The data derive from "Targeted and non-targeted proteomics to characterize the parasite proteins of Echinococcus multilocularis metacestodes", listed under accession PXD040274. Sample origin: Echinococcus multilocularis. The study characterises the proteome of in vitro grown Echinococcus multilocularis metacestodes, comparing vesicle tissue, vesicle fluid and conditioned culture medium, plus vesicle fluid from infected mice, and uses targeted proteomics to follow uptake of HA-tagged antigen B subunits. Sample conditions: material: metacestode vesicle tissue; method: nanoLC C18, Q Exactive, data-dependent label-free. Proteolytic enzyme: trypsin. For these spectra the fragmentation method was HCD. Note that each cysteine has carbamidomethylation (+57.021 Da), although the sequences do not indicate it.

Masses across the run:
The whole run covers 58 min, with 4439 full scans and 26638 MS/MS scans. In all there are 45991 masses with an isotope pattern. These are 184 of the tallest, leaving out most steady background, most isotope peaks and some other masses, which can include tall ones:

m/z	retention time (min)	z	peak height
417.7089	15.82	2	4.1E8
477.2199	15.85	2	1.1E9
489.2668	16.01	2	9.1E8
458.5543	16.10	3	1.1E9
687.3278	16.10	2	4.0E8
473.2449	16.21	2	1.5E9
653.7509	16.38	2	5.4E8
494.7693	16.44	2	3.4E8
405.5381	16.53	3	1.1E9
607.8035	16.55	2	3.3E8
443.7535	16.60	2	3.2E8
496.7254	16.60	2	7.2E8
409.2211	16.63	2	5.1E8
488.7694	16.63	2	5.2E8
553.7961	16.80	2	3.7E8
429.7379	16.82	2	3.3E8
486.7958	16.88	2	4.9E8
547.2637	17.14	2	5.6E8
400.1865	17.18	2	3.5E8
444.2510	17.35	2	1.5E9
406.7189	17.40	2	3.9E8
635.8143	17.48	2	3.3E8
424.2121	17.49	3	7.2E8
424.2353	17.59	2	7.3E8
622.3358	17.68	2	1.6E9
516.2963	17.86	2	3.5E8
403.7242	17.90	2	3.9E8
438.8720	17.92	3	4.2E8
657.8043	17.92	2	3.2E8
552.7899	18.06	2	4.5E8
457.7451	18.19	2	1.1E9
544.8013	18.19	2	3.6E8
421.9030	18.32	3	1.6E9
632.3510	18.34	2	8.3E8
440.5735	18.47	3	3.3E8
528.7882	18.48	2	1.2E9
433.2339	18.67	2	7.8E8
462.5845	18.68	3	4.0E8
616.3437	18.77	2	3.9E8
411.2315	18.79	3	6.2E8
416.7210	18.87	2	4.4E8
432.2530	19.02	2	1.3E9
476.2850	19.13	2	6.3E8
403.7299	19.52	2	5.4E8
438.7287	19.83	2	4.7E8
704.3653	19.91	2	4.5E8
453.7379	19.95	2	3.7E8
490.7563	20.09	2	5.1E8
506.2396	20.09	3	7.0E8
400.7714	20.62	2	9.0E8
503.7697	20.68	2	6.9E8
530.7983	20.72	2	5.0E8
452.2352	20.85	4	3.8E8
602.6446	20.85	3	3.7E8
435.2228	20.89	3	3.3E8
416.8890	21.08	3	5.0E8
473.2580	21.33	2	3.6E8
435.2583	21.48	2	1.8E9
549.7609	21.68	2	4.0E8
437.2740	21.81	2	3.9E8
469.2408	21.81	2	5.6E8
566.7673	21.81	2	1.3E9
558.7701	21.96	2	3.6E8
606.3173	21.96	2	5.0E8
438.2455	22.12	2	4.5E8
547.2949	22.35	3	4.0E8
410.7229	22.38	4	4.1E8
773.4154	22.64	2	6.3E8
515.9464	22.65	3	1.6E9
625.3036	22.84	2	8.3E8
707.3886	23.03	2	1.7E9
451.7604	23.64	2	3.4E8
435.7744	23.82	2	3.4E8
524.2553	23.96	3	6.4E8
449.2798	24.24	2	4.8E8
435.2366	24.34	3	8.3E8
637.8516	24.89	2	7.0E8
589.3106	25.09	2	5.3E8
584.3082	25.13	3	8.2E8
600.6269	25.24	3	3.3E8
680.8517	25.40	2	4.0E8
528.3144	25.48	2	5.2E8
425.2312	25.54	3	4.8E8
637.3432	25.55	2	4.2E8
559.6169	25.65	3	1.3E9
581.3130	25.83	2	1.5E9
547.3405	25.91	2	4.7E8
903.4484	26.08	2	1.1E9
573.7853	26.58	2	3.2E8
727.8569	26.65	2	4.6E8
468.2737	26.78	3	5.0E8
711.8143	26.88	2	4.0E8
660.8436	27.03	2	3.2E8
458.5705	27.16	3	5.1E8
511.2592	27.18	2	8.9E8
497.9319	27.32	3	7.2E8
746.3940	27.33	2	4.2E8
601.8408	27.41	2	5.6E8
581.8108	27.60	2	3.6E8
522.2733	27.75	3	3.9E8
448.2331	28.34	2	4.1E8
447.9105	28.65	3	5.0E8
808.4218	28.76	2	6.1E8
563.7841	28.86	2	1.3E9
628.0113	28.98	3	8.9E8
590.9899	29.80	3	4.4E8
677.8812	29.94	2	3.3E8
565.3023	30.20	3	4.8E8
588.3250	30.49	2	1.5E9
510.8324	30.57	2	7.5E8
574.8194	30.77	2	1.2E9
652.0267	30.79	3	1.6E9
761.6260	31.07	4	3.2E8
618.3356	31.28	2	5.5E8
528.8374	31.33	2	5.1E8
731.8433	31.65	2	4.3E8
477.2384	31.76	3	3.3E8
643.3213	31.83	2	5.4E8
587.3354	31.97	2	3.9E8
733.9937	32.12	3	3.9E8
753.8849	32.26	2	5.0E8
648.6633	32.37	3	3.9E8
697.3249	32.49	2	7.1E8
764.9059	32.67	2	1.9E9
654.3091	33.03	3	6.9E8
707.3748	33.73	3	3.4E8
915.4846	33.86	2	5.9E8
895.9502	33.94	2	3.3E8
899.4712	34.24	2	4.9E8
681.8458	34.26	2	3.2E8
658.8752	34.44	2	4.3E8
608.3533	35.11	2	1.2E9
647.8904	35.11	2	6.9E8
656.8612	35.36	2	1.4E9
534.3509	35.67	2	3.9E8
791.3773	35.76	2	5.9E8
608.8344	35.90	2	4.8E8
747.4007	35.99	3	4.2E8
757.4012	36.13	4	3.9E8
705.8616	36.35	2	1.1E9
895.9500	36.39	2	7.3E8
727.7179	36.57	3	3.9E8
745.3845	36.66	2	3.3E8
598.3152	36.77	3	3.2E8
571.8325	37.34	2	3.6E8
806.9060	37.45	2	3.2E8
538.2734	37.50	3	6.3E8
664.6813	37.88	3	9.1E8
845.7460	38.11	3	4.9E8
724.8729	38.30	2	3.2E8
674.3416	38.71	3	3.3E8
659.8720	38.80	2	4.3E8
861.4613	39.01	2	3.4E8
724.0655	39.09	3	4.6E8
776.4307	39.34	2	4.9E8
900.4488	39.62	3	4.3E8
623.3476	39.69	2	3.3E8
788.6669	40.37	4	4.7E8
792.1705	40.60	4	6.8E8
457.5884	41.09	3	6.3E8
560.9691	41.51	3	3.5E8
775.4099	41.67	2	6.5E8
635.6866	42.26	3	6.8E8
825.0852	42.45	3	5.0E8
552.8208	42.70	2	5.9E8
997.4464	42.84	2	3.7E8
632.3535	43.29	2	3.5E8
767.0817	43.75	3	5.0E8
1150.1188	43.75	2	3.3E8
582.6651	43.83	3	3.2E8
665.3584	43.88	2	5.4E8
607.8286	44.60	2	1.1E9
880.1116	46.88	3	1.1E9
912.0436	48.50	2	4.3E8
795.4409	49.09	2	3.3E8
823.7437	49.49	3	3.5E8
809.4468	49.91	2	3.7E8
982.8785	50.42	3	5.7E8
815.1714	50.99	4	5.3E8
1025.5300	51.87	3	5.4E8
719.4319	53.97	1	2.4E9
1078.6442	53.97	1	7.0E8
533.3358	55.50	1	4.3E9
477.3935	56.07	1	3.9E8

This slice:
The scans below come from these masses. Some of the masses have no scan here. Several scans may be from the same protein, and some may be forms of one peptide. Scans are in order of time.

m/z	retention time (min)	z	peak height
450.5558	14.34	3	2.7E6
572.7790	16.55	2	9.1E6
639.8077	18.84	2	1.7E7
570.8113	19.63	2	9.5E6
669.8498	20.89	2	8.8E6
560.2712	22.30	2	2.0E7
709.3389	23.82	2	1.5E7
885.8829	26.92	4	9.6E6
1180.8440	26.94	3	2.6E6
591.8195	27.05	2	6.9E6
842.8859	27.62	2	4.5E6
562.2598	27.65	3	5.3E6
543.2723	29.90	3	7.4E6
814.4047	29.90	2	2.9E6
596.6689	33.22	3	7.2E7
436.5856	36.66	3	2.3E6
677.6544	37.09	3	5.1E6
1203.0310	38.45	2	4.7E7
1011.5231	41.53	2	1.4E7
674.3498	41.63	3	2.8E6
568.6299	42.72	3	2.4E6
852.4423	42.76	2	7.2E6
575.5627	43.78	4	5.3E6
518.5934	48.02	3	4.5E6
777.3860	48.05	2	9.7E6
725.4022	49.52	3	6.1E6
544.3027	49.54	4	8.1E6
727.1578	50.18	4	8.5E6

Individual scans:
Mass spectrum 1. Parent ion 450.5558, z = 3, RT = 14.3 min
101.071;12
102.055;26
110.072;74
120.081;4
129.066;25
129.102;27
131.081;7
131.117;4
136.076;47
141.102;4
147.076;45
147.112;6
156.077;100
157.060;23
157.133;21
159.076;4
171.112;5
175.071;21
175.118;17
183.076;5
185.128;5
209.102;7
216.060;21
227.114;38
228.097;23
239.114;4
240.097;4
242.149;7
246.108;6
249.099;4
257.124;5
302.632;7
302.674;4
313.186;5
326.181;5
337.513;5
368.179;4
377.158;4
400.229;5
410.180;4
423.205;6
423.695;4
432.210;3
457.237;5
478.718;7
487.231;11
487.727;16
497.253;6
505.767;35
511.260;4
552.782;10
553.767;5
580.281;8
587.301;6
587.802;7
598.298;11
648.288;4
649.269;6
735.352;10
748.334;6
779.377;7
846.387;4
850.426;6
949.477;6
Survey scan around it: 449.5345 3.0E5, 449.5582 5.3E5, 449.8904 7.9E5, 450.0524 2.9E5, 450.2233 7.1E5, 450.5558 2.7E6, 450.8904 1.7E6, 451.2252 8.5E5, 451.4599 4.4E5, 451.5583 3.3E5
Labelled peaks: nothing assigned
First choice: unassigned

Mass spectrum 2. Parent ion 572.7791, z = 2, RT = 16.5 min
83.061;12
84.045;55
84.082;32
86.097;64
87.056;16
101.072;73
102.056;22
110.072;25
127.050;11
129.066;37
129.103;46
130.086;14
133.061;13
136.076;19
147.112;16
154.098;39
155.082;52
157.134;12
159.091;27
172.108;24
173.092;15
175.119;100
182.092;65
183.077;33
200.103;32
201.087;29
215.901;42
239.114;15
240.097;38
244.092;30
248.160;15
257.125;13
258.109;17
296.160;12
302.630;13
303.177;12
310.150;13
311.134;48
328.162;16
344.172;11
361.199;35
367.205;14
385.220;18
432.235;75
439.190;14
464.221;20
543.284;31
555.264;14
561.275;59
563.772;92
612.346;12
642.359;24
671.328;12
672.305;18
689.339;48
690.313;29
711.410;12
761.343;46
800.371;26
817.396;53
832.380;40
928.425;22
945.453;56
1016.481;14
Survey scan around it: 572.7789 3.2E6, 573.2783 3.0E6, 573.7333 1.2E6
Labelled peaks: 175.12: y1+ | 361.20: y2+ | 432.24: y3+ | 561.28: y4+ | 689.34: y5+ | 817.40: y6+ | 945.45: y7+ | 1016.48: y8+ | 200.10: b2+ | 328.16: b3+ | 344.17: y2-NH3+ | 671.33: y5-H2O+ | 672.31: y5-NH3+ | 800.37: y6-NH3+ | 928.43: y7-NH3+ | 464.22: y7-H2O++ | 182.09: b2-H2O+ | 183.08: b2-NH3+ | 310.15: b3-H2O+ | 311.13: b3-NH3+ | 439.19: b4-NH3+ | 101.07: a1+ | 172.11: a2+ | 563.77: precursor-H2O++ | 173.09: internal EA-CO | 201.09: internal EA | 240.10: internal QE-H2O | 257.13: internal QQ | 258.11: internal QE | 84.05: imm. E-H2O | 102.06: imm. E | 159.09: imm. W
First choice: QAQQQEAWR [99%]
Protein: Secretory carrier-associated membrane protein (A0A068Y9V1)

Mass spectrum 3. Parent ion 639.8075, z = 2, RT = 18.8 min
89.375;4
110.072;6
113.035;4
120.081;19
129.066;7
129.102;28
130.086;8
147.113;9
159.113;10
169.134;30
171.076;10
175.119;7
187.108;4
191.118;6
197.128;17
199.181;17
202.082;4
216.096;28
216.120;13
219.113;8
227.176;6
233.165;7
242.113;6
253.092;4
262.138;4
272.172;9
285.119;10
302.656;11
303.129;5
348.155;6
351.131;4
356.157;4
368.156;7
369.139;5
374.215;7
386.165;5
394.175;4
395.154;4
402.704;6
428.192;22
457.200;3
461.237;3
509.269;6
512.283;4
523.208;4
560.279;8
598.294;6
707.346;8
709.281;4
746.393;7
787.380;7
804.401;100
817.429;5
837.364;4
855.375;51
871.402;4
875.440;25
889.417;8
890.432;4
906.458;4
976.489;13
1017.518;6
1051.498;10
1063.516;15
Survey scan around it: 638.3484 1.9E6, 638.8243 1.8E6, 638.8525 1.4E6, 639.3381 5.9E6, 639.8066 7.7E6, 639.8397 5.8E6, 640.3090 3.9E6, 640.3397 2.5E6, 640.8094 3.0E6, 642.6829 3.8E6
Labelled peaks: 175.12: y1+ | 374.22: y3+ | 560.28: y5+ | 707.35: y6+ | 804.40: y7+ | 402.70: y7++ | 875.44: y8+ | 976.49: y9+ | 1063.52: y10+ | 216.10: b2+ | 303.13: b3+ | 787.38: y7-NH3+ | 285.12: b3-H2O+ | 386.17: b4-H2O+ | 457.20: b5-H2O+ | 120.08: imm. F
First choice: TNSTAPFGEQAR [99%]
Protein: carbonyl reductase (NADPH) (EmuJ_000113500, A0A087VYH2)
Likely also present: ILPVPCHQGEK (2+, m/z 639.34): 147.11: y1+ | 227.18: b2+ | 461.24: y4+ | 598.29: y5+ | 855.38: y7+ | 1051.50: y9+

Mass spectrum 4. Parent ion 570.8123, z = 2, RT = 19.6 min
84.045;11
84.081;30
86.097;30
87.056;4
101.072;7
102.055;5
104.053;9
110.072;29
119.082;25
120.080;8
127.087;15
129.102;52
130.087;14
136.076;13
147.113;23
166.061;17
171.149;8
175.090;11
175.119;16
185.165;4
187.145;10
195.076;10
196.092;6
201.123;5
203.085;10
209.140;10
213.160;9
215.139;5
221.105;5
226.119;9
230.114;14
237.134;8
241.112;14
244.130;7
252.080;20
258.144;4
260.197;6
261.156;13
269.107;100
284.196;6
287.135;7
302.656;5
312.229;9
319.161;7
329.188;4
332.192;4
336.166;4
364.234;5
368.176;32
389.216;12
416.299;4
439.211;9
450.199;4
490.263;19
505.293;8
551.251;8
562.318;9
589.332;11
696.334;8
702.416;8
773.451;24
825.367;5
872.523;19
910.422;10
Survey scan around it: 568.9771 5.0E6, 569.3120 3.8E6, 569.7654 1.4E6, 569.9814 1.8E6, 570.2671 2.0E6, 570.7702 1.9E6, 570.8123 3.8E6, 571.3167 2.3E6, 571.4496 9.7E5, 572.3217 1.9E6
Labelled peaks: 147.11: y1+ | 261.16: y2+ | 332.19: y3+ | 389.22: y4+ | 490.26: y5+ | 589.33: y6+ | 702.42: y7+ | 773.45: y8+ | 872.52: y9+ | 505.29: y10++ | 269.11: b2+ | 368.18: b3+ | 439.21: b4+ | 129.10: y1-H2O+ | 130.09: y1-NH3+ | 244.13: y2-NH3+ | 241.11: a2+ | 185.17: internal IV-CO | 201.12: internal VT | 209.14: internal HV-CO | 213.16: internal IV | 230.11: internal TGA | 237.13: internal HV | 258.14: internal VTG | 284.20: internal VAI | 84.08: imm. K-NH3 | 86.10: imm. L/I | 87.06: imm. N | 104.05: imm. M | 110.07: imm. H
First choice: MHVAIVTGANK [99%]
Protein: carbonyl reductase (NADPH) (EmuJ_000113500, A0A087VYH2)

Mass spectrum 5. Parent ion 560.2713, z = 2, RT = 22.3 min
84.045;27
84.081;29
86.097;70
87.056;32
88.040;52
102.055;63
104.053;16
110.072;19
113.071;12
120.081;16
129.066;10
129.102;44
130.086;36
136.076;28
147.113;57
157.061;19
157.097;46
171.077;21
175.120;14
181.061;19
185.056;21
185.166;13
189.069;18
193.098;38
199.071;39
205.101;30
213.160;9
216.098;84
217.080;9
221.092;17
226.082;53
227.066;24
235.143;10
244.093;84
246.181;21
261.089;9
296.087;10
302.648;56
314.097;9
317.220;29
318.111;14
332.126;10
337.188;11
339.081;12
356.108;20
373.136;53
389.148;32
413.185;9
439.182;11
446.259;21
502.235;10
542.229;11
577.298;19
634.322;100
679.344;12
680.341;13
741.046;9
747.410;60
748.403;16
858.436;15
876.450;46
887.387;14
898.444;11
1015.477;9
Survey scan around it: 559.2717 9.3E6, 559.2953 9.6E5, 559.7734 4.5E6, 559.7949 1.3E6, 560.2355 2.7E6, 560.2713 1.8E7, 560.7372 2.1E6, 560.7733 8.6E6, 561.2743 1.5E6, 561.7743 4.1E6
Labelled peaks: 147.11: y1+ | 246.18: y2+ | 317.22: y3+ | 446.26: y4+ | 577.30: y5+ | 634.32: y6+ | 747.41: y7+ | 876.45: y8+ | 244.09: b2+ | 373.14: b3+ | 129.10: y1-H2O+ | 130.09: y1-NH3+ | 858.44: y8-H2O+ | 226.08: b2-H2O+ | 227.07: b2-NH3+ | 356.11: b3-NH3+ | 87.06: a1+ | 216.10: a2+ | 189.07: internal GM | 261.09: internal ME | 318.11: internal GME | 332.13: internal MEA | 389.15: internal GMEA | 84.05: imm. E-H2O | 84.08: imm. K-NH3 | 86.10: imm. L/I | 102.06: imm. E | 104.05: imm. M
First choice: NEELGMEAVK [99%]
Protein: carbonyl reductase (NADPH) (EmuJ_000113500, A0A087VYH2)

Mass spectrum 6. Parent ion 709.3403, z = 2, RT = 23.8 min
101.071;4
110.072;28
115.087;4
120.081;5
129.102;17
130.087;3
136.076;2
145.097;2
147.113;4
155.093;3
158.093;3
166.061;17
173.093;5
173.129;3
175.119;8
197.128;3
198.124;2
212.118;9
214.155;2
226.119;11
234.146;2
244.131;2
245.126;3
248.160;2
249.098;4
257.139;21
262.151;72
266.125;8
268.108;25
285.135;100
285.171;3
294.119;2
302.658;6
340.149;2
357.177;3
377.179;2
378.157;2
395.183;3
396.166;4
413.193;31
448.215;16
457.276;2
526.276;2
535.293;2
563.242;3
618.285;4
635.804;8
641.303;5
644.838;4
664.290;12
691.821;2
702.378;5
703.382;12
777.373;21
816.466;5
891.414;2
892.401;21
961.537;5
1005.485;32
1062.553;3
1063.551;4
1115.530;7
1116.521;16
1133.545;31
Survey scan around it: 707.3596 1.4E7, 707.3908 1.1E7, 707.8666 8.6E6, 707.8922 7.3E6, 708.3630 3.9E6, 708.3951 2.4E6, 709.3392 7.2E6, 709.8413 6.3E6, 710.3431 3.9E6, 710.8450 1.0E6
Labelled peaks: 175.12: y1+ | 262.15: y2+ | 377.18: y3+ | 448.22: y4+ | 563.24: y5+ | 664.29: y6+ | 777.37: y7+ | 892.40: y8+ | 1005.49: y9+ | 1133.55: y10+ | 635.80: y11++ | 285.14: b2+ | 413.19: b3+ | 526.28: b4+ | 641.30: b5+ | 158.09: y1-NH3+ | 245.13: y2-NH3+ | 1115.53: y10-H2O+ | 1116.52: y10-NH3+ | 395.18: b3-H2O+ | 396.17: b3-NH3+ | 257.14: a2+ | 266.13: internal HQ | 357.18: internal QLD | 101.07: imm. Q | 110.07: imm. H | 120.08: imm. F
First choice: FHQLDITDADSR [99%]
Protein: carbonyl reductase (NADPH) (EmuJ_000113500, A0A087VYH2)

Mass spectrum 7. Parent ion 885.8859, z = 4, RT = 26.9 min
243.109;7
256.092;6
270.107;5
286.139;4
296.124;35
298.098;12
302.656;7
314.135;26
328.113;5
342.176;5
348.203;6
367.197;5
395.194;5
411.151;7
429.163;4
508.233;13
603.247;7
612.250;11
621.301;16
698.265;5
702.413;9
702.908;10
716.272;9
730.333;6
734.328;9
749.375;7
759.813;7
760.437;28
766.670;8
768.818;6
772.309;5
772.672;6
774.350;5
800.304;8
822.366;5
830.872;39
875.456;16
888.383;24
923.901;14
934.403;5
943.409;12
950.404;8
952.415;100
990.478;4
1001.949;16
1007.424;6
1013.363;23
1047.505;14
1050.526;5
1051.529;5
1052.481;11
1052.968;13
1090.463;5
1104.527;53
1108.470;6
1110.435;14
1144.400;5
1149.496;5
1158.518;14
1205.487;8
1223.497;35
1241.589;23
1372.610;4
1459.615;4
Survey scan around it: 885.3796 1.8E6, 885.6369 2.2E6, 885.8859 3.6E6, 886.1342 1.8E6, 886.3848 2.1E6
Labelled peaks: 760.44: y7+ | 875.46: y8+ | 990.48: y9+ | 1047.51: y10+ | 1104.53: y11+ | 1241.59: y12+ | 621.30: y12++ | 1372.61: y13+ | 730.33: y14++ | 830.87: y17++ | 888.38: y18++ | 923.90: y19++ | 952.42: y20++ | 1001.95: y21++ | 1052.48: y22++ | 1158.52: y24++ | 772.67: y24+++ | 348.20: b3+ | 508.23: b4+ | 734.33: b6+ | 950.40: b8+ | 1007.42: b9+ | 1108.47: b10+ | 1223.50: b11+ | 612.25: b11++ | 768.82: b14++ | 822.37: y17-NH3++ | 943.41: y20-H2O++ | 1149.50: y24-H2O++ | 1090.46: b10-H2O+ | 1205.49: b11-H2O+ | 603.25: b11-H2O++ | 759.81: b14-H2O++ | 296.12: internal PES-H2O | 298.10: internal HC | 314.14: internal PES | 328.11: internal DPD | 429.16: internal TDPD
First choice: LPHCPESEGTDPDTVGADGGSSMHGGDDGTNSLLR at M+2 [99%]
Protein: COP9 signalosome complex subunit 6 (EmuJ_000331200, A0A068Y0F5)

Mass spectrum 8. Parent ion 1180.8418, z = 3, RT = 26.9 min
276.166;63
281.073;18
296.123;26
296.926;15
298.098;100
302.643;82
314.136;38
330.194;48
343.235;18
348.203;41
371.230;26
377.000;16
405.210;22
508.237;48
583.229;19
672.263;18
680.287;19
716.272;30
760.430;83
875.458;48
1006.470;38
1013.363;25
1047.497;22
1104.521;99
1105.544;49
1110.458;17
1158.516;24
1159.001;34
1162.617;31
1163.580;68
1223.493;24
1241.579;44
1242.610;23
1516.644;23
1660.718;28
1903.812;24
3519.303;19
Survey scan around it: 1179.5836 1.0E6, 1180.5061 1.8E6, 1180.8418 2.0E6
Labelled peaks: 760.43: y7+ | 875.46: y8+ | 1047.50: y10+ | 1104.52: y11+ | 1241.58: y12+ | 1660.72: y17+ | 1903.81: y20+ | 1158.52: y24++ | 348.20: b3+ | 508.24: b4+ | 1223.49: b11+ | 330.19: b3-H2O+ | 296.12: internal PES-H2O | 314.14: internal PES
First choice: LPHCPESEGTDPDTVGADGGSSMHGGDDGTNSLLR at M+2 [90%]
Protein: COP9 signalosome complex subunit 6 (EmuJ_000331200, A0A068Y0F5)

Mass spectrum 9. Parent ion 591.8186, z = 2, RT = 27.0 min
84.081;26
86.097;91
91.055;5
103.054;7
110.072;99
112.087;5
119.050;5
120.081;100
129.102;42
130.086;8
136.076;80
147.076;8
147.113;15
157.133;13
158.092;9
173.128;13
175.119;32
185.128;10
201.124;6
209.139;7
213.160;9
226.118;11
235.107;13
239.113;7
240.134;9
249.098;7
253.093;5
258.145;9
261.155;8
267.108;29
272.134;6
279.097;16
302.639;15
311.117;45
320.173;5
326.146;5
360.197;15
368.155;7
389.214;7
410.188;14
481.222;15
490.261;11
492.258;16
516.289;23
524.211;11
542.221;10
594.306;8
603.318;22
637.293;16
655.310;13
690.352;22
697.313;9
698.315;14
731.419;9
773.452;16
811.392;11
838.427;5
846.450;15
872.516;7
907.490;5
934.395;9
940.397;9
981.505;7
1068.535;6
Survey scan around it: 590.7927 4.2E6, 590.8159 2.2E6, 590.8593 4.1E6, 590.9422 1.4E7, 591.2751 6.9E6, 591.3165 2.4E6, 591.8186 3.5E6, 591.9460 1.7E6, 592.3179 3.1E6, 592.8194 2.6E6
Compared with scan 4, this peptide measures about 42.01 Da heavier. Recurring here: that scan's y1+, y2+, y4+, y5+, y8+ and y9+. Shifted by that mass: that scan's b2+ to 311.12, b3+ to 410.19, b4+ to 481.22.
Labelled peaks: 147.11: y1+ | 261.16: y2+ | 389.21: y4+ | 490.26: y5+ | 773.45: y8+ | 872.52: y9+ | 311.12: b2+ | 410.19: b3+ | 481.22: b4+ | 594.31: b5+ | 129.10: y1-H2O+ | 130.09: y1-NH3+ | 240.13: internal VTG-H2O | 258.15: internal VTG | 84.08: imm. K-NH3 | 86.10: imm. L/I | 110.07: imm. H
First choice: [Acetyl]-MHVAIVTGANK [99%]
Protein: carbonyl reductase (NADPH) (EmuJ_000113500, A0A087VYH2)

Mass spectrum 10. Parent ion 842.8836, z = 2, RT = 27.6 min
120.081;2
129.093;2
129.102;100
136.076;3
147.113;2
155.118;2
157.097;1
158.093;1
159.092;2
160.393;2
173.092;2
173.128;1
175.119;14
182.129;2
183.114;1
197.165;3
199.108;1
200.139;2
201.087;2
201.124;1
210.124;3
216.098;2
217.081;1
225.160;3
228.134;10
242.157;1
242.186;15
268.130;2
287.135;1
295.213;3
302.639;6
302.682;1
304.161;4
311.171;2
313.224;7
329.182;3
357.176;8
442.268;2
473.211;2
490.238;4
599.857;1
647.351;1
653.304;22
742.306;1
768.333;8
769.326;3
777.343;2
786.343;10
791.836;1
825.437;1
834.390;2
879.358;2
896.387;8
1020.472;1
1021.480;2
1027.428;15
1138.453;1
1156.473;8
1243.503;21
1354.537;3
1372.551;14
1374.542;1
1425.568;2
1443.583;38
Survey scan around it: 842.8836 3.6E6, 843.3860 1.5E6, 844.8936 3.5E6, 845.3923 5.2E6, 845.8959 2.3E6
Labelled peaks: 175.12: y1+ | 304.16: y2+ | 490.24: y3+ | 653.30: y4+ | 768.33: y5+ | 896.39: y6+ | 1027.43: y7+ | 1156.47: y8+ | 1243.50: y9+ | 1372.55: y10+ | 1443.58: y11+ | 786.34: y12++ | 242.19: b2+ | 313.22: b3+ | 442.27: b4+ | 158.09: y1-NH3+ | 287.14: y2-NH3+ | 473.21: y3-NH3+ | 879.36: y6-NH3+ | 1138.45: y8-H2O+ | 1354.54: y10-H2O+ | 1425.57: y11-H2O+ | 777.34: y12-H2O++ | 225.16: b2-NH3+ | 295.21: b3-H2O+ | 173.09: internal AE-CO | 200.14: internal KA | 201.09: internal AE | 217.08: internal ES | 311.17: internal KAE-H2O | 329.18: internal KAE | 136.08: imm. Y | 159.09: imm. W
First choice: LKAESEMQDYWER [99%]
Protein: Succinate dehydrogenase complex subunit C (EmuJ_000980600, A0A068YIU3)

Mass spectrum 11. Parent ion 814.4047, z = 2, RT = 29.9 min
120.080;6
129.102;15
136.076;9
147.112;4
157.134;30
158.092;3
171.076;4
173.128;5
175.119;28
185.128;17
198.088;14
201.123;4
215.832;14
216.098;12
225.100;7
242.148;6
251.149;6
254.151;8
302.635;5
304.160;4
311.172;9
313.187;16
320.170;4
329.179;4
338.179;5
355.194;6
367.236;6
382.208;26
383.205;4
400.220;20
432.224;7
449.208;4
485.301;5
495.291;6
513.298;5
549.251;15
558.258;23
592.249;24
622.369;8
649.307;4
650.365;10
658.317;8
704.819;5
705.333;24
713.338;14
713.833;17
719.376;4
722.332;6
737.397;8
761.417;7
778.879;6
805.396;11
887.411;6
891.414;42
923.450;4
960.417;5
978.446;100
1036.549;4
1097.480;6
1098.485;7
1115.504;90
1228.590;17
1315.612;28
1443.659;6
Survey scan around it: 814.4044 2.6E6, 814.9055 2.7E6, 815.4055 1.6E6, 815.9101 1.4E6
Labelled peaks: 175.12: y1+ | 304.16: y2+ | 432.22: y3+ | 592.25: y4+ | 705.33: y5+ | 891.41: y6+ | 978.45: y7+ | 1115.50: y8+ | 558.26: y8++ | 1228.59: y9+ | 1315.61: y10+ | 658.32: y10++ | 1443.66: y11+ | 722.33: y11++ | 778.88: y12++ | 185.13: b2+ | 313.19: b3+ | 400.22: b4+ | 513.30: b5+ | 650.37: b6+ | 737.40: b7+ | 1036.55: b9+ | 158.09: y1-NH3+ | 960.42: y7-H2O+ | 1097.48: y8-H2O+ | 1098.49: y8-NH3+ | 549.25: y8-H2O++ | 649.31: y10-H2O++ | 713.34: y11-H2O++ | 713.83: y11-NH3++ | 382.21: b4-H2O+ | 495.29: b5-H2O+ | 719.38: b7-H2O+ | 157.13: a2+ | 622.37: a6+ | 805.40: precursor-H2O++ | 173.13: internal SL-CO | 198.09: internal QS-H2O | 201.12: internal SL | 216.10: internal QS | 225.10: internal HS | 242.15: internal LQ | 251.15: internal LH | 311.17: internal LQS-H2O | 320.17: internal SLH-H2O | 329.18: internal LQS | 338.18: internal SLH
First choice: ALQSLHSWICQER [99%]
Protein: COP9 signalosome complex subunit 6 (EmuJ_000331200, A0A068Y0F5)

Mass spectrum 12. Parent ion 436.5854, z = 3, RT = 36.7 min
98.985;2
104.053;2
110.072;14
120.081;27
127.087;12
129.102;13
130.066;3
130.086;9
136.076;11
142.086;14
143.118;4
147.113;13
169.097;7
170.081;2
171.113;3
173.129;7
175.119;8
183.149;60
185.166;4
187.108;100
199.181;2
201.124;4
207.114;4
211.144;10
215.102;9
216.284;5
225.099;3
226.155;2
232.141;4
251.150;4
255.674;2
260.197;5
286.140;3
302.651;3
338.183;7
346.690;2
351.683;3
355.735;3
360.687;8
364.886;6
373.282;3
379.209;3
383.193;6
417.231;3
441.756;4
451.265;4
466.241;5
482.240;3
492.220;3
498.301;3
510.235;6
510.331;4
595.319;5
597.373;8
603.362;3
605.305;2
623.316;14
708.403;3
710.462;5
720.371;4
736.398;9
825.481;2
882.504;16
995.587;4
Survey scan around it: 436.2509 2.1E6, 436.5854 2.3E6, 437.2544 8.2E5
Labelled peaks: 147.11: y1+ | 260.20: y2+ | 373.28: y3+ | 255.67: y4++ | 597.37: y5+ | 710.46: y6+ | 355.74: y6++ | 825.48: y7+ | 882.50: y8+ | 441.76: y8++ | 995.59: y9+ | 498.30: y9++ | 364.89: y10+++ | 215.10: b2+ | 129.10: y1-H2O+ | 130.09: y1-NH3+ | 187.11: a2+ | 286.14: internal IGD | 338.18: internal ISH | 383.19: internal PIGD | 451.27: internal ISHL | 110.07: imm. H
First choice: DVPIGDISHLIK at M+1 [99%]
Protein: Egf domain protein (EmuJ_000438900, A0A068XXK0)

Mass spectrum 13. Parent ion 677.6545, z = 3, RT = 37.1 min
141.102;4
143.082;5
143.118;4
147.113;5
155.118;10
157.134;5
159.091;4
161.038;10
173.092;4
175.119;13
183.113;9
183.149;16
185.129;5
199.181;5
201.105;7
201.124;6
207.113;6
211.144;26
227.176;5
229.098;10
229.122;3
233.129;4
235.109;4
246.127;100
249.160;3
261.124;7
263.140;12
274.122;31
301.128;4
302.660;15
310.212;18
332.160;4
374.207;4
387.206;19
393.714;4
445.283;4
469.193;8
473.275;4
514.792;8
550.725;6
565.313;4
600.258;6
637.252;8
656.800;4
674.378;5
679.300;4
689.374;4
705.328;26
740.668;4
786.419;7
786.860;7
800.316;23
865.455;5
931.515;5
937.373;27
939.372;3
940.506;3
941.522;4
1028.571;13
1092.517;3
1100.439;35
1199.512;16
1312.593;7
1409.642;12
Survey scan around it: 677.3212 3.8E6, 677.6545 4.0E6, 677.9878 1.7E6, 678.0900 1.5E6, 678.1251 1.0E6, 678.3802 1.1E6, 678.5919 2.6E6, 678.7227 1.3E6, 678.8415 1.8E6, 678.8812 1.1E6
Labelled peaks: 175.12: y1+ | 637.25: y5+ | 800.32: y6+ | 937.37: y7+ | 469.19: y7++ | 1100.44: y8+ | 550.73: y8++ | 1199.51: y9+ | 600.26: y9++ | 1312.59: y10+ | 656.80: y10++ | 1409.64: y11+ | 705.33: y11++ | 786.86: y12++ | 274.12: b2+ | 387.21: b3+ | 246.13: a2+ | 157.13: internal LA-CO | 183.15: internal PL-CO | 185.13: internal LA | 199.18: internal LL-CO | 207.11: internal AY-CO | 211.14: internal PL | 227.18: internal LL | 233.13: internal YP-CO | 235.11: internal AY | 261.12: internal YP | 263.14: internal VY | 301.13: internal YH | 310.21: internal PLV | 332.16: internal AYP | 374.21: internal YPL | 473.28: internal YPLV
First choice: CLLAYPLVYHYCNGMR at M+1 [99%]
Protein: Succinate dehydrogenase complex subunit C (EmuJ_000980600, A0A068YIU3)

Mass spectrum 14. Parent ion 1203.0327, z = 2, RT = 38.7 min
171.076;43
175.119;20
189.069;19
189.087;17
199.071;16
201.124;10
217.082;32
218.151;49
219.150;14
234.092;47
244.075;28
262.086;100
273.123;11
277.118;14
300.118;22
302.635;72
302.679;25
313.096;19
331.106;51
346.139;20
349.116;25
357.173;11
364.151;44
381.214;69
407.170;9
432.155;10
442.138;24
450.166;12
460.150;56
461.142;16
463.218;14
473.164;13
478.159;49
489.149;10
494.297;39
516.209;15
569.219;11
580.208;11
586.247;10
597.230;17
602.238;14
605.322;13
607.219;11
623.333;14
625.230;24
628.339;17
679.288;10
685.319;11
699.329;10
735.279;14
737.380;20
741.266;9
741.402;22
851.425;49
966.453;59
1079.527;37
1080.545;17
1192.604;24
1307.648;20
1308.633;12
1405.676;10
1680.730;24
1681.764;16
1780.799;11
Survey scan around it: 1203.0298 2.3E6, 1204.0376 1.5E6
Labelled peaks: nothing assigned
First choice: not identified

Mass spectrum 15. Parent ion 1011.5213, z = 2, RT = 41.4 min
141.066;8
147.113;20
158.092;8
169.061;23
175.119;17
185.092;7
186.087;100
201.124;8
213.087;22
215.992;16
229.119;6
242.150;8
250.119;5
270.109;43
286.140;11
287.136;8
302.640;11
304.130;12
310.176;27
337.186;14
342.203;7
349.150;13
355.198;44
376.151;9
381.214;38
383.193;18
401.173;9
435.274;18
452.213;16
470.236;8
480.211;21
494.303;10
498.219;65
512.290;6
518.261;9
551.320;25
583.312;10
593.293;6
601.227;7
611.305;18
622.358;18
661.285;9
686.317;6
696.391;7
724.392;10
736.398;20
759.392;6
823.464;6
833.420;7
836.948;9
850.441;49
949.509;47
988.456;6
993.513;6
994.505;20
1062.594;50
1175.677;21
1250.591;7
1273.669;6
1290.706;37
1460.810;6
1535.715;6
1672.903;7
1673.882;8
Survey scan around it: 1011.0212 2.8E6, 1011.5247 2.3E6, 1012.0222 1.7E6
Labelled peaks: 147.11: y1+ | 310.18: y2+ | 381.21: y3+ | 551.32: y5+ | 622.36: y6+ | 736.40: y7+ | 850.44: y8+ | 949.51: y9+ | 1062.59: y10+ | 1175.68: y11+ | 1290.71: y12+ | 1460.81: y14+ | 1672.90: y16+ | 836.95: y16++ | 186.09: b2+ | 349.15: b3+ | 833.42: y8-NH3+ | 1273.67: y12-NH3+ | 169.06: b2-NH3+ | 601.23: b6-NH3+ | 158.09: a2+ | 185.09: internal PD-CO | 201.12: internal ID-CO | 213.09: internal PD | 229.12: internal ID | 242.15: internal AGI | 270.11: internal PDG | 286.14: internal DGI | 342.20: internal IDI | 376.15: internal YPD | 383.19: internal PDGI | 498.22: internal PDGID | 611.31: internal PDGIDI
First choice: ANYPDGIDILVNNAGIAYK at M+1 [99%]
Protein: carbonyl reductase (NADPH) (EmuJ_000113500, A0A087VYH2)

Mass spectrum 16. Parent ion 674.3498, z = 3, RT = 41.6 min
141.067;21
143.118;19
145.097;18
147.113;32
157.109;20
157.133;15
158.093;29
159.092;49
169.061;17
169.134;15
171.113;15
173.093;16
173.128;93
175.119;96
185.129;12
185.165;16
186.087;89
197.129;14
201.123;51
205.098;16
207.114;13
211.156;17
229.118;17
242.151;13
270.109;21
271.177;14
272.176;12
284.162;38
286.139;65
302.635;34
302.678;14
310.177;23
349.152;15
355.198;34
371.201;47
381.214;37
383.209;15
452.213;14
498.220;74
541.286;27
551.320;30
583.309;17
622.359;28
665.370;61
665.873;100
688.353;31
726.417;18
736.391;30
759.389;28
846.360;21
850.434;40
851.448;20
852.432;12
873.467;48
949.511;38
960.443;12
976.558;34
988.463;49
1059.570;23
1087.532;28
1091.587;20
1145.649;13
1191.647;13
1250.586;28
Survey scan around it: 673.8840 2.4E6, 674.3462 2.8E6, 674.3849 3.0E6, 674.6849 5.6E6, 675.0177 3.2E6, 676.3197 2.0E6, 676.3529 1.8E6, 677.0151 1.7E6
Labelled peaks: 147.11: y1+ | 310.18: y2+ | 381.21: y3+ | 551.32: y5+ | 622.36: y6+ | 850.43: y8+ | 949.51: y9+ | 186.09: b2+ | 349.15: b3+ | 846.36: b8+ | 169.06: b2-NH3+ | 158.09: a2+ | 242.15: internal AGI | 270.11: internal PDG | 286.14: internal DGI | 498.22: internal PDGID
First choice: ANYPDGIDILVNNAGIAYK [99%]
Protein: carbonyl reductase (NADPH) (EmuJ_000113500, A0A087VYH2)
Likely also present: SLTALGDIYVNDAFGTAHR (3+, m/z 674.34): 175.12: y1+ | 201.12: b2+ | 541.29: y5+ | 688.35: y6+ | 759.39: y7+ | 988.46: y9+ | 1087.53: y10+ | 1250.59: y11+

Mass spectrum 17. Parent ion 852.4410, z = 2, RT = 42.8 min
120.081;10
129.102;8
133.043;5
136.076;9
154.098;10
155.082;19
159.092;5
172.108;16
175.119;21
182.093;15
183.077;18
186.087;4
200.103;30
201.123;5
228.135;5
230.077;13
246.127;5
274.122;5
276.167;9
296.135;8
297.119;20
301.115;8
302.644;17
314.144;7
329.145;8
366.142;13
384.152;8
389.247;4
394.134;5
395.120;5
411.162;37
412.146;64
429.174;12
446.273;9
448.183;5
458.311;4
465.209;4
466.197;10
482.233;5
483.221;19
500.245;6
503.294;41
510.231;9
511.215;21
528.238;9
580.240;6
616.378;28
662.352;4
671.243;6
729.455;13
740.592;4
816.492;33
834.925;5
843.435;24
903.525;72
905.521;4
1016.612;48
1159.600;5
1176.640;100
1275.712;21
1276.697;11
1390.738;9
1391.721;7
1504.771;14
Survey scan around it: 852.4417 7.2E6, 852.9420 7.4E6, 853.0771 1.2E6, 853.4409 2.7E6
Labelled peaks: 175.12: y1+ | 276.17: y2+ | 389.25: y3+ | 446.27: y4+ | 503.29: y5+ | 616.38: y6+ | 729.46: y7+ | 816.49: y8+ | 903.53: y9+ | 1016.61: y10+ | 1176.64: y11+ | 1275.71: y12+ | 1390.74: y13+ | 1504.77: y14+ | 200.10: b2+ | 314.14: b3+ | 429.17: b4+ | 528.24: b5+ | 182.09: b2-H2O+ | 183.08: b2-NH3+ | 296.14: b3-H2O+ | 297.12: b3-NH3+ | 411.16: b4-H2O+ | 412.15: b4-NH3+ | 510.23: b5-H2O+ | 511.22: b5-NH3+ | 671.24: b6-NH3+ | 172.11: a2+ | 500.25: a5+ | 843.44: precursor-H2O++ | 186.09: internal AN | 201.12: internal LS | 228.14: internal LGG | 230.08: internal ND | 246.13: internal CL-CO | 274.12: internal CL | 301.12: internal AND | 329.15: internal NDV | 448.18: internal CLSS | 133.04: imm. C(cam)
First choice: QANDVCLSSLLGGLTR [99%]
Protein: COP9 signalosome complex subunit 6 (EmuJ_000331200, A0A068Y0F5)

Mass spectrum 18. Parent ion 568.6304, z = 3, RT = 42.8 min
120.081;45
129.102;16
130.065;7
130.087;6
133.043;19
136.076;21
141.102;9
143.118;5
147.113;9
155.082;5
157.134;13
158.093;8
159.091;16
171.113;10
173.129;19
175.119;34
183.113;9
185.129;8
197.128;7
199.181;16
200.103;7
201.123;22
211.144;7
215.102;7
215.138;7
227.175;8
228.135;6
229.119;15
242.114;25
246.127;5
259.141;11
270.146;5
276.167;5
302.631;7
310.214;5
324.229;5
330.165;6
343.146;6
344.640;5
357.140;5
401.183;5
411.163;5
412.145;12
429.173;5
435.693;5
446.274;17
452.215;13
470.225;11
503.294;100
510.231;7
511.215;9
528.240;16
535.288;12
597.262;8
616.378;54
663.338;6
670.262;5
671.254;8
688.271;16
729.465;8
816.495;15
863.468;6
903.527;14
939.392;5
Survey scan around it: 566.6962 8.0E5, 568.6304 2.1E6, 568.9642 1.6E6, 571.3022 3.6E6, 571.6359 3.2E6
The same neutral mass as scan 17, in a different charge state and at about the same time. Shared peaks include scan 17's y1+, y2+, y4+, y5+, y6+, y7+, y8+ and y9+.
Labelled peaks: 175.12: y1+ | 276.17: y2+ | 446.27: y4+ | 503.29: y5+ | 616.38: y6+ | 729.47: y7+ | 816.50: y8+ | 903.53: y9+ | 200.10: b2+ | 429.17: b4+ | 528.24: b5+ | 688.27: b6+ | 158.09: y1-NH3+ | 259.14: y2-NH3+ | 411.16: b4-H2O+ | 412.15: b4-NH3+ | 510.23: b5-H2O+ | 511.22: b5-NH3+ | 670.26: b6-H2O+ | 143.12: internal LG-CO | 171.11: internal LG | 173.13: internal LS-CO | 183.11: internal LS-H2O | 197.13: internal LT-H2O | 199.18: internal LL-CO | 201.12: internal LS | 215.10: internal DV | 215.14: internal LT | 227.18: internal LL | 228.14: internal LGG | 133.04: imm. C(cam)
First choice: QANDVCLSSLLGGLTR [99%]
Protein: COP9 signalosome complex subunit 6 (EmuJ_000331200, A0A068Y0F5)

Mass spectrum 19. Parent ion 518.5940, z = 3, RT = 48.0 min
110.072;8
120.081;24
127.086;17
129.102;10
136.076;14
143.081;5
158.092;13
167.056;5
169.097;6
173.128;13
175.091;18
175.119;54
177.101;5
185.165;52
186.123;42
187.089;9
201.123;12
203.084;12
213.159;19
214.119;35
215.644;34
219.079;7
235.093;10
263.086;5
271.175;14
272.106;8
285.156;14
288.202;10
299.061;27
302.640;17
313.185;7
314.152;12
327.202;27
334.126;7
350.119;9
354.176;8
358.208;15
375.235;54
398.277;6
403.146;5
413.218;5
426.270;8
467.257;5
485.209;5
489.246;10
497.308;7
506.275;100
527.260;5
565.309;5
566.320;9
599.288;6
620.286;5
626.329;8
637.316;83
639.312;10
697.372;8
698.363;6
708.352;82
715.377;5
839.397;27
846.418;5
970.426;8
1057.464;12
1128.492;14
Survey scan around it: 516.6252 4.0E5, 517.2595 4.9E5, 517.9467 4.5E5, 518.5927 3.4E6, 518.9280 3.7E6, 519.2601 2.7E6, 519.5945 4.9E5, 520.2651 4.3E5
Labelled peaks: 175.12: y1+ | 288.20: y2+ | 375.24: y3+ | 506.28: y4+ | 637.32: y5+ | 708.35: y6+ | 839.40: y7+ | 970.43: y8+ | 1057.46: y9+ | 1128.49: y10+ | 213.16: b2+ | 327.20: b3+ | 426.27: b4+ | 497.31: b5+ | 715.38: b7+ | 846.42: b8+ | 158.09: y1-NH3+ | 271.18: y2-NH3+ | 358.21: y3-NH3+ | 489.25: y4-NH3+ | 620.29: y5-NH3+ | 697.37: b7-H2O+ | 185.17: a2+ | 398.28: a4+ | 173.13: internal SL-CO | 175.09: internal MA-CO | 186.12: internal VN-CO | 201.12: internal SL | 203.08: internal MA | 214.12: internal VN | 219.08: internal SM | 235.09: internal MM-CO | 263.09: internal MM | 285.16: internal NVA | 313.19: internal VNV | 334.13: internal MMA | 350.12: internal SMM
First choice: LVNVASMMAMMSLR [99%]
Protein: carbonyl reductase (NADPH) (EmuJ_000113500, A0A087VYH2)

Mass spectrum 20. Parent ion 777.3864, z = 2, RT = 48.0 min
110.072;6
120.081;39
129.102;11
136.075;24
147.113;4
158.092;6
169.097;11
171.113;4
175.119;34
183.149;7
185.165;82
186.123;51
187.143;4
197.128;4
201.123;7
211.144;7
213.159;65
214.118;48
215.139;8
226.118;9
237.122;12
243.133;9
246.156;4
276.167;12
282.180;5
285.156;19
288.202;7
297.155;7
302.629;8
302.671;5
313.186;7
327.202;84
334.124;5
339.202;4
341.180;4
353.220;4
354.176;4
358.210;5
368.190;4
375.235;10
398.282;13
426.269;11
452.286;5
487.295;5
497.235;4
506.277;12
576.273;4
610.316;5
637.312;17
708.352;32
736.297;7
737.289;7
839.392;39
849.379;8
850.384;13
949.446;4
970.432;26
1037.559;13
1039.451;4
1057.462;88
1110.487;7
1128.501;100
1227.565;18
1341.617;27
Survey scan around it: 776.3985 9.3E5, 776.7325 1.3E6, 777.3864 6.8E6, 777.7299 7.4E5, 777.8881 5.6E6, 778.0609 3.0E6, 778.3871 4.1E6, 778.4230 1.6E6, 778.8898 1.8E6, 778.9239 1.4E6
Same neutral mass as scan 19, at another charge and at about the same time. Recurring here: scan 19's y3+, y4+, y5+, y6+, y7+, y8+, y9+ and y10+.
Labelled peaks: 175.12: y1+ | 288.20: y2+ | 375.24: y3+ | 506.28: y4+ | 637.31: y5+ | 708.35: y6+ | 839.39: y7+ | 970.43: y8+ | 1057.46: y9+ | 1128.50: y10+ | 1227.57: y11+ | 1341.62: y12+ | 213.16: b2+ | 327.20: b3+ | 426.27: b4+ | 158.09: y1-NH3+ | 358.21: y3-NH3+ | 1039.45: y9-H2O+ | 1110.49: y10-H2O+ | 185.17: a2+ | 171.11: internal VA | 186.12: internal VN-CO | 201.12: internal SL | 214.12: internal VN | 285.16: internal NVA | 313.19: internal VNV | 334.12: internal MMA
First choice: LVNVASMMAMMSLR [99%]
Protein: carbonyl reductase (NADPH) (EmuJ_000113500, A0A087VYH2)

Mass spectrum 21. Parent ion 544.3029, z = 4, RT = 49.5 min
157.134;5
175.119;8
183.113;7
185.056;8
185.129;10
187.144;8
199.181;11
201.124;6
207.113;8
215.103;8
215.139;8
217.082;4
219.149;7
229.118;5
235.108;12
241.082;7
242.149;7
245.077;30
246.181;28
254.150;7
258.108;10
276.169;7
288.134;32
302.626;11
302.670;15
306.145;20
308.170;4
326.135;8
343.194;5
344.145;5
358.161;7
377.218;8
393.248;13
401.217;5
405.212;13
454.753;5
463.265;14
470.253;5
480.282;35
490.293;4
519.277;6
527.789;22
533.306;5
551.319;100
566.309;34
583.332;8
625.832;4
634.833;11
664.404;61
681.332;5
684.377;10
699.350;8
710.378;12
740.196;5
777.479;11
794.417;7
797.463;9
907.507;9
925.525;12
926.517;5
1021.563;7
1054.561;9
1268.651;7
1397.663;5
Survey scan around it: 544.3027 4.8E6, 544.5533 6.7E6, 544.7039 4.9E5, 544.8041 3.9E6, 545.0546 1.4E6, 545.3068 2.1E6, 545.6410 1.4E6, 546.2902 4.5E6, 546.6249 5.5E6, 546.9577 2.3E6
Labelled peaks: 246.18: y2+ | 393.25: y3+ | 480.28: y4+ | 551.32: y5+ | 664.40: y6+ | 777.48: y7+ | 1021.56: y9+ | 276.17: b2+ | 470.25: b4+ | 583.33: b5+ | 684.38: b6+ | 797.46: b7+ | 925.53: b8+ | 463.27: b8++ | 1054.56: b9+ | 527.79: b9++ | 1268.65: b11+ | 634.83: b11++ | 699.35: b12++ | 533.31: y5-H2O+ | 566.31: b5-NH3+ | 907.51: b8-H2O+ | 454.75: b8-NH3++ | 519.28: b9-NH3++ | 625.83: b11-H2O++ | 157.13: internal IA-CO | 185.13: internal IA | 187.14: internal LT-CO | 201.12: internal EV-CO | 207.11: internal SF-CO | 215.10: internal VD | 215.14: internal LT | 217.08: internal DE-CO | 229.12: internal EV | 235.11: internal SF | 242.15: internal LQ | 245.08: internal DE | 258.11: internal QE | 288.13: internal ASF-H2O | 306.15: internal ASF | 308.17: internal GHL | 326.14: internal EVD-H2O | 343.19: internal TLQ | 344.15: internal EVD | 358.16: internal DEL | 405.21: internal ASFV
First choice: FKGHLTLQEVDELIASFVK [99%]
Protein: carbonyl reductase (NADPH) (EmuJ_000113500, A0A087VYH2)

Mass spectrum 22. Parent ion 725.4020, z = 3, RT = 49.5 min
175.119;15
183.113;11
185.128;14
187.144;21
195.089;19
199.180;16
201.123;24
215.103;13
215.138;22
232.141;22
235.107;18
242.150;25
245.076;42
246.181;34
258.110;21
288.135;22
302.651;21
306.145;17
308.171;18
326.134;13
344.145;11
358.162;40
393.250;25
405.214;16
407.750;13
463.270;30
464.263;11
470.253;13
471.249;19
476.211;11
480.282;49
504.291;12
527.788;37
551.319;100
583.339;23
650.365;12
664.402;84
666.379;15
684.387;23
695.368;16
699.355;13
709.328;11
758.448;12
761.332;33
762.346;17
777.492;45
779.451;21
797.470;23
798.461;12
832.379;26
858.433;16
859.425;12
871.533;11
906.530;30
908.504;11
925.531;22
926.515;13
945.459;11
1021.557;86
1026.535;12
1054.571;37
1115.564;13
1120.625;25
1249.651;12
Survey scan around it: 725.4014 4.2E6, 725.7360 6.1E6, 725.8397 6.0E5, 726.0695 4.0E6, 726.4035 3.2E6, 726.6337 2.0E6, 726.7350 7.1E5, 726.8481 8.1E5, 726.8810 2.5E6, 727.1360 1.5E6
The same neutral mass as scan 21, at another charge and at about the same time. Recurring here: scan 21's b12++, y2+, y3+, y4+, y5+, y6+, y7+ and y9+.
Labelled peaks: 246.18: y2+ | 393.25: y3+ | 480.28: y4+ | 551.32: y5+ | 664.40: y6+ | 777.49: y7+ | 906.53: y8+ | 1021.56: y9+ | 1120.63: y10+ | 1249.65: y11+ | 470.25: b4+ | 583.34: b5+ | 684.39: b6+ | 797.47: b7+ | 925.53: b8+ | 463.27: b8++ | 1054.57: b9+ | 527.79: b9++ | 699.36: b12++ | 666.38: b6-H2O+ | 779.45: b7-H2O+ | 908.50: b8-NH3+ | 185.13: internal IA | 187.14: internal LT-CO | 195.09: internal GH | 215.10: internal VD | 215.14: internal LT | 235.11: internal SF | 242.15: internal LQ | 245.08: internal DE | 258.11: internal QE | 288.14: internal ASF-H2O | 306.15: internal ASF | 308.17: internal GHL | 326.13: internal EVD-H2O | 344.15: internal EVD | 358.16: internal DEL | 405.21: internal ASFV | 471.25: internal DELI
First choice: FKGHLTLQEVDELIASFVK [99%]
Protein: carbonyl reductase (NADPH) (EmuJ_000113500, A0A087VYH2)

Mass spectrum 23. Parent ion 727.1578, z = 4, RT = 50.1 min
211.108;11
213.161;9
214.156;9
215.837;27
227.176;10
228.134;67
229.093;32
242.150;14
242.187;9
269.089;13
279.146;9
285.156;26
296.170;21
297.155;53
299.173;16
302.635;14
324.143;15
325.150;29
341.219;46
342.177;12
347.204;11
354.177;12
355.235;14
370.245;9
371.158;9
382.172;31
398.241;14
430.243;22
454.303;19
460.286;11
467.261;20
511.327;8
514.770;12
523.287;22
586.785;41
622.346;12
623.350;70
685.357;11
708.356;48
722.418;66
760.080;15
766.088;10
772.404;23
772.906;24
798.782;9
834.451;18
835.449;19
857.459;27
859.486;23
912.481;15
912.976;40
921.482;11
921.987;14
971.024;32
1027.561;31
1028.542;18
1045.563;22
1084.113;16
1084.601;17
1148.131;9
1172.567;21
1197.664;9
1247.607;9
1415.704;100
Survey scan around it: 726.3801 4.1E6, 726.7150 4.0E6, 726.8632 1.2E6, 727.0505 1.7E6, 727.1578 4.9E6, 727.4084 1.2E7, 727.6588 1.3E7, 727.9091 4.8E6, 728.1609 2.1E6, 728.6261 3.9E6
Labelled peaks: 347.20: y3+ | 460.29: y4+ | 623.35: y5+ | 722.42: y6+ | 859.49: y7+ | 430.24: y7++ | 1045.56: y8+ | 523.29: y8++ | 1247.61: y10+ | 1415.70: y12+ | 708.36: y12++ | 772.40: y13++ | 857.46: y15++ | 921.48: y16++ | 971.02: y17++ | 1027.56: y18++ | 1084.11: y19++ | 1148.13: y20++ | 1197.66: y21++ | 798.78: y21+++ | 228.13: b3+ | 342.18: b4+ | 1028.54: y8-NH3+ | 514.77: y8-NH3++ | 912.48: y16-H2O++ | 912.98: y16-NH3++ | 325.15: b4-NH3+ | 382.17: b5-NH3+ | 213.16: internal IV | 214.16: internal QL-CO | 227.18: internal LL | 229.09: internal GNG | 242.15: internal QL | 242.19: internal LK | 285.16: internal IGN | 299.17: internal QGL | 324.14: internal WH | 341.22: internal IVQ | 355.24: internal QLL | 371.16: internal PASD | 398.24: internal GIVQ | 454.30: internal IVQL | 772.91: y13++ M+1 | 921.99: y16++ M+1
First choice: GIGNGIVQLLVQGLKPASDWHVYLTAR [99%]
Protein: carbonyl reductase (NADPH) (EmuJ_000113500, A0A087VYH2)

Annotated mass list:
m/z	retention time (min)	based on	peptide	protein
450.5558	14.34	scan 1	unlabelled	-
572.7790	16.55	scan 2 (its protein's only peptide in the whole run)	QAQQQEAWR	Secretory carrier-associated membrane protein (A0A068Y9V1) (rests on one peptide)
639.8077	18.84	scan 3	TNSTAPFGEQAR	carbonyl reductase (NADPH) (A0A087VYH2)
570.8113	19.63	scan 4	MHVAIVTGANK	carbonyl reductase (NADPH) (A0A087VYH2)
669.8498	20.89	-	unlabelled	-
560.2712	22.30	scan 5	NEELGMEAVK	carbonyl reductase (NADPH) (A0A087VYH2)
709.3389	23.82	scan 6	FHQLDITDADSR	carbonyl reductase (NADPH) (A0A087VYH2)
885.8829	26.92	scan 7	LPHCPESEGTDPDTVGADGGSSMHGGDDGTNSLLR at M+2	COP9 signalosome complex subunit 6 (A0A068Y0F5)
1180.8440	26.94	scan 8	LPHCPESEGTDPDTVGADGGSSMHGGDDGTNSLLR at M+2	COP9 signalosome complex subunit 6 (A0A068Y0F5)
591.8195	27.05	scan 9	[Acetyl]-MHVAIVTGANK	carbonyl reductase (NADPH) (A0A087VYH2)
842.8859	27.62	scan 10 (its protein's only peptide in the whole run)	LKAESEMQDYWER	Succinate dehydrogenase complex subunit C (A0A068YIU3) (rests on one peptide)
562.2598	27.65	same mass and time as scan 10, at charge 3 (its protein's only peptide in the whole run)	LKAESEMQDYWER	Succinate dehydrogenase complex subunit C (A0A068YIU3) (rests on one peptide)
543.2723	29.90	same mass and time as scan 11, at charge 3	ALQSLHSWICQER	COP9 signalosome complex subunit 6 (A0A068Y0F5)
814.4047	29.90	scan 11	ALQSLHSWICQER	COP9 signalosome complex subunit 6 (A0A068Y0F5)
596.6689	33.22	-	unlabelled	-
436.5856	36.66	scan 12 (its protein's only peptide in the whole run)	DVPIGDISHLIK at M+1	Egf domain protein (A0A068XXK0) (rests on one peptide)
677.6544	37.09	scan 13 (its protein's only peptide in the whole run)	CLLAYPLVYHYCNGMR at M+1	Succinate dehydrogenase complex subunit C (A0A068YIU3) (rests on one peptide)
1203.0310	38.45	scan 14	unlabelled	-
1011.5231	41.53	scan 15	ANYPDGIDILVNNAGIAYK at M+1	carbonyl reductase (NADPH) (A0A087VYH2)
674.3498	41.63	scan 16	ANYPDGIDILVNNAGIAYK	carbonyl reductase (NADPH) (A0A087VYH2)
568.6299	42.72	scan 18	QANDVCLSSLLGGLTR	COP9 signalosome complex subunit 6 (A0A068Y0F5)
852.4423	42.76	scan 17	QANDVCLSSLLGGLTR	COP9 signalosome complex subunit 6 (A0A068Y0F5)
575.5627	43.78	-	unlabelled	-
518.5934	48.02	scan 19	LVNVASMMAMMSLR	carbonyl reductase (NADPH) (A0A087VYH2)
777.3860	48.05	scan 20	LVNVASMMAMMSLR	carbonyl reductase (NADPH) (A0A087VYH2)
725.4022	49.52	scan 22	FKGHLTLQEVDELIASFVK	carbonyl reductase (NADPH) (A0A087VYH2)
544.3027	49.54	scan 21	FKGHLTLQEVDELIASFVK	carbonyl reductase (NADPH) (A0A087VYH2)
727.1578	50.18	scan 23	GIGNGIVQLLVQGLKPASDWHVYLTAR	carbonyl reductase (NADPH) (A0A087VYH2)

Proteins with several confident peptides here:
- Scans 3, 4, 5, 6, 9, 15, 16, 19, 20, 21, 22 and 23: 8 peptides of carbonyl reductase (NADPH) (EmuJ_000113500, A0A087VYH2). These scans cover residues 1-48, 59-70, 79-109, 136-149 and 159-177 of its 281 residues.
- Scans 7, 8, 11, 17 and 18: 3 peptides of COP9 signalosome complex subunit 6 (EmuJ_000331200, A0A068Y0F5). These scans cover residues 258-321 of its 370 residues.
- Scans 10 and 13: 2 peptides of Succinate dehydrogenase complex subunit C (EmuJ_000980600, A0A068YIU3). These scans cover residues 64-76 and 150-165 of its 203 residues.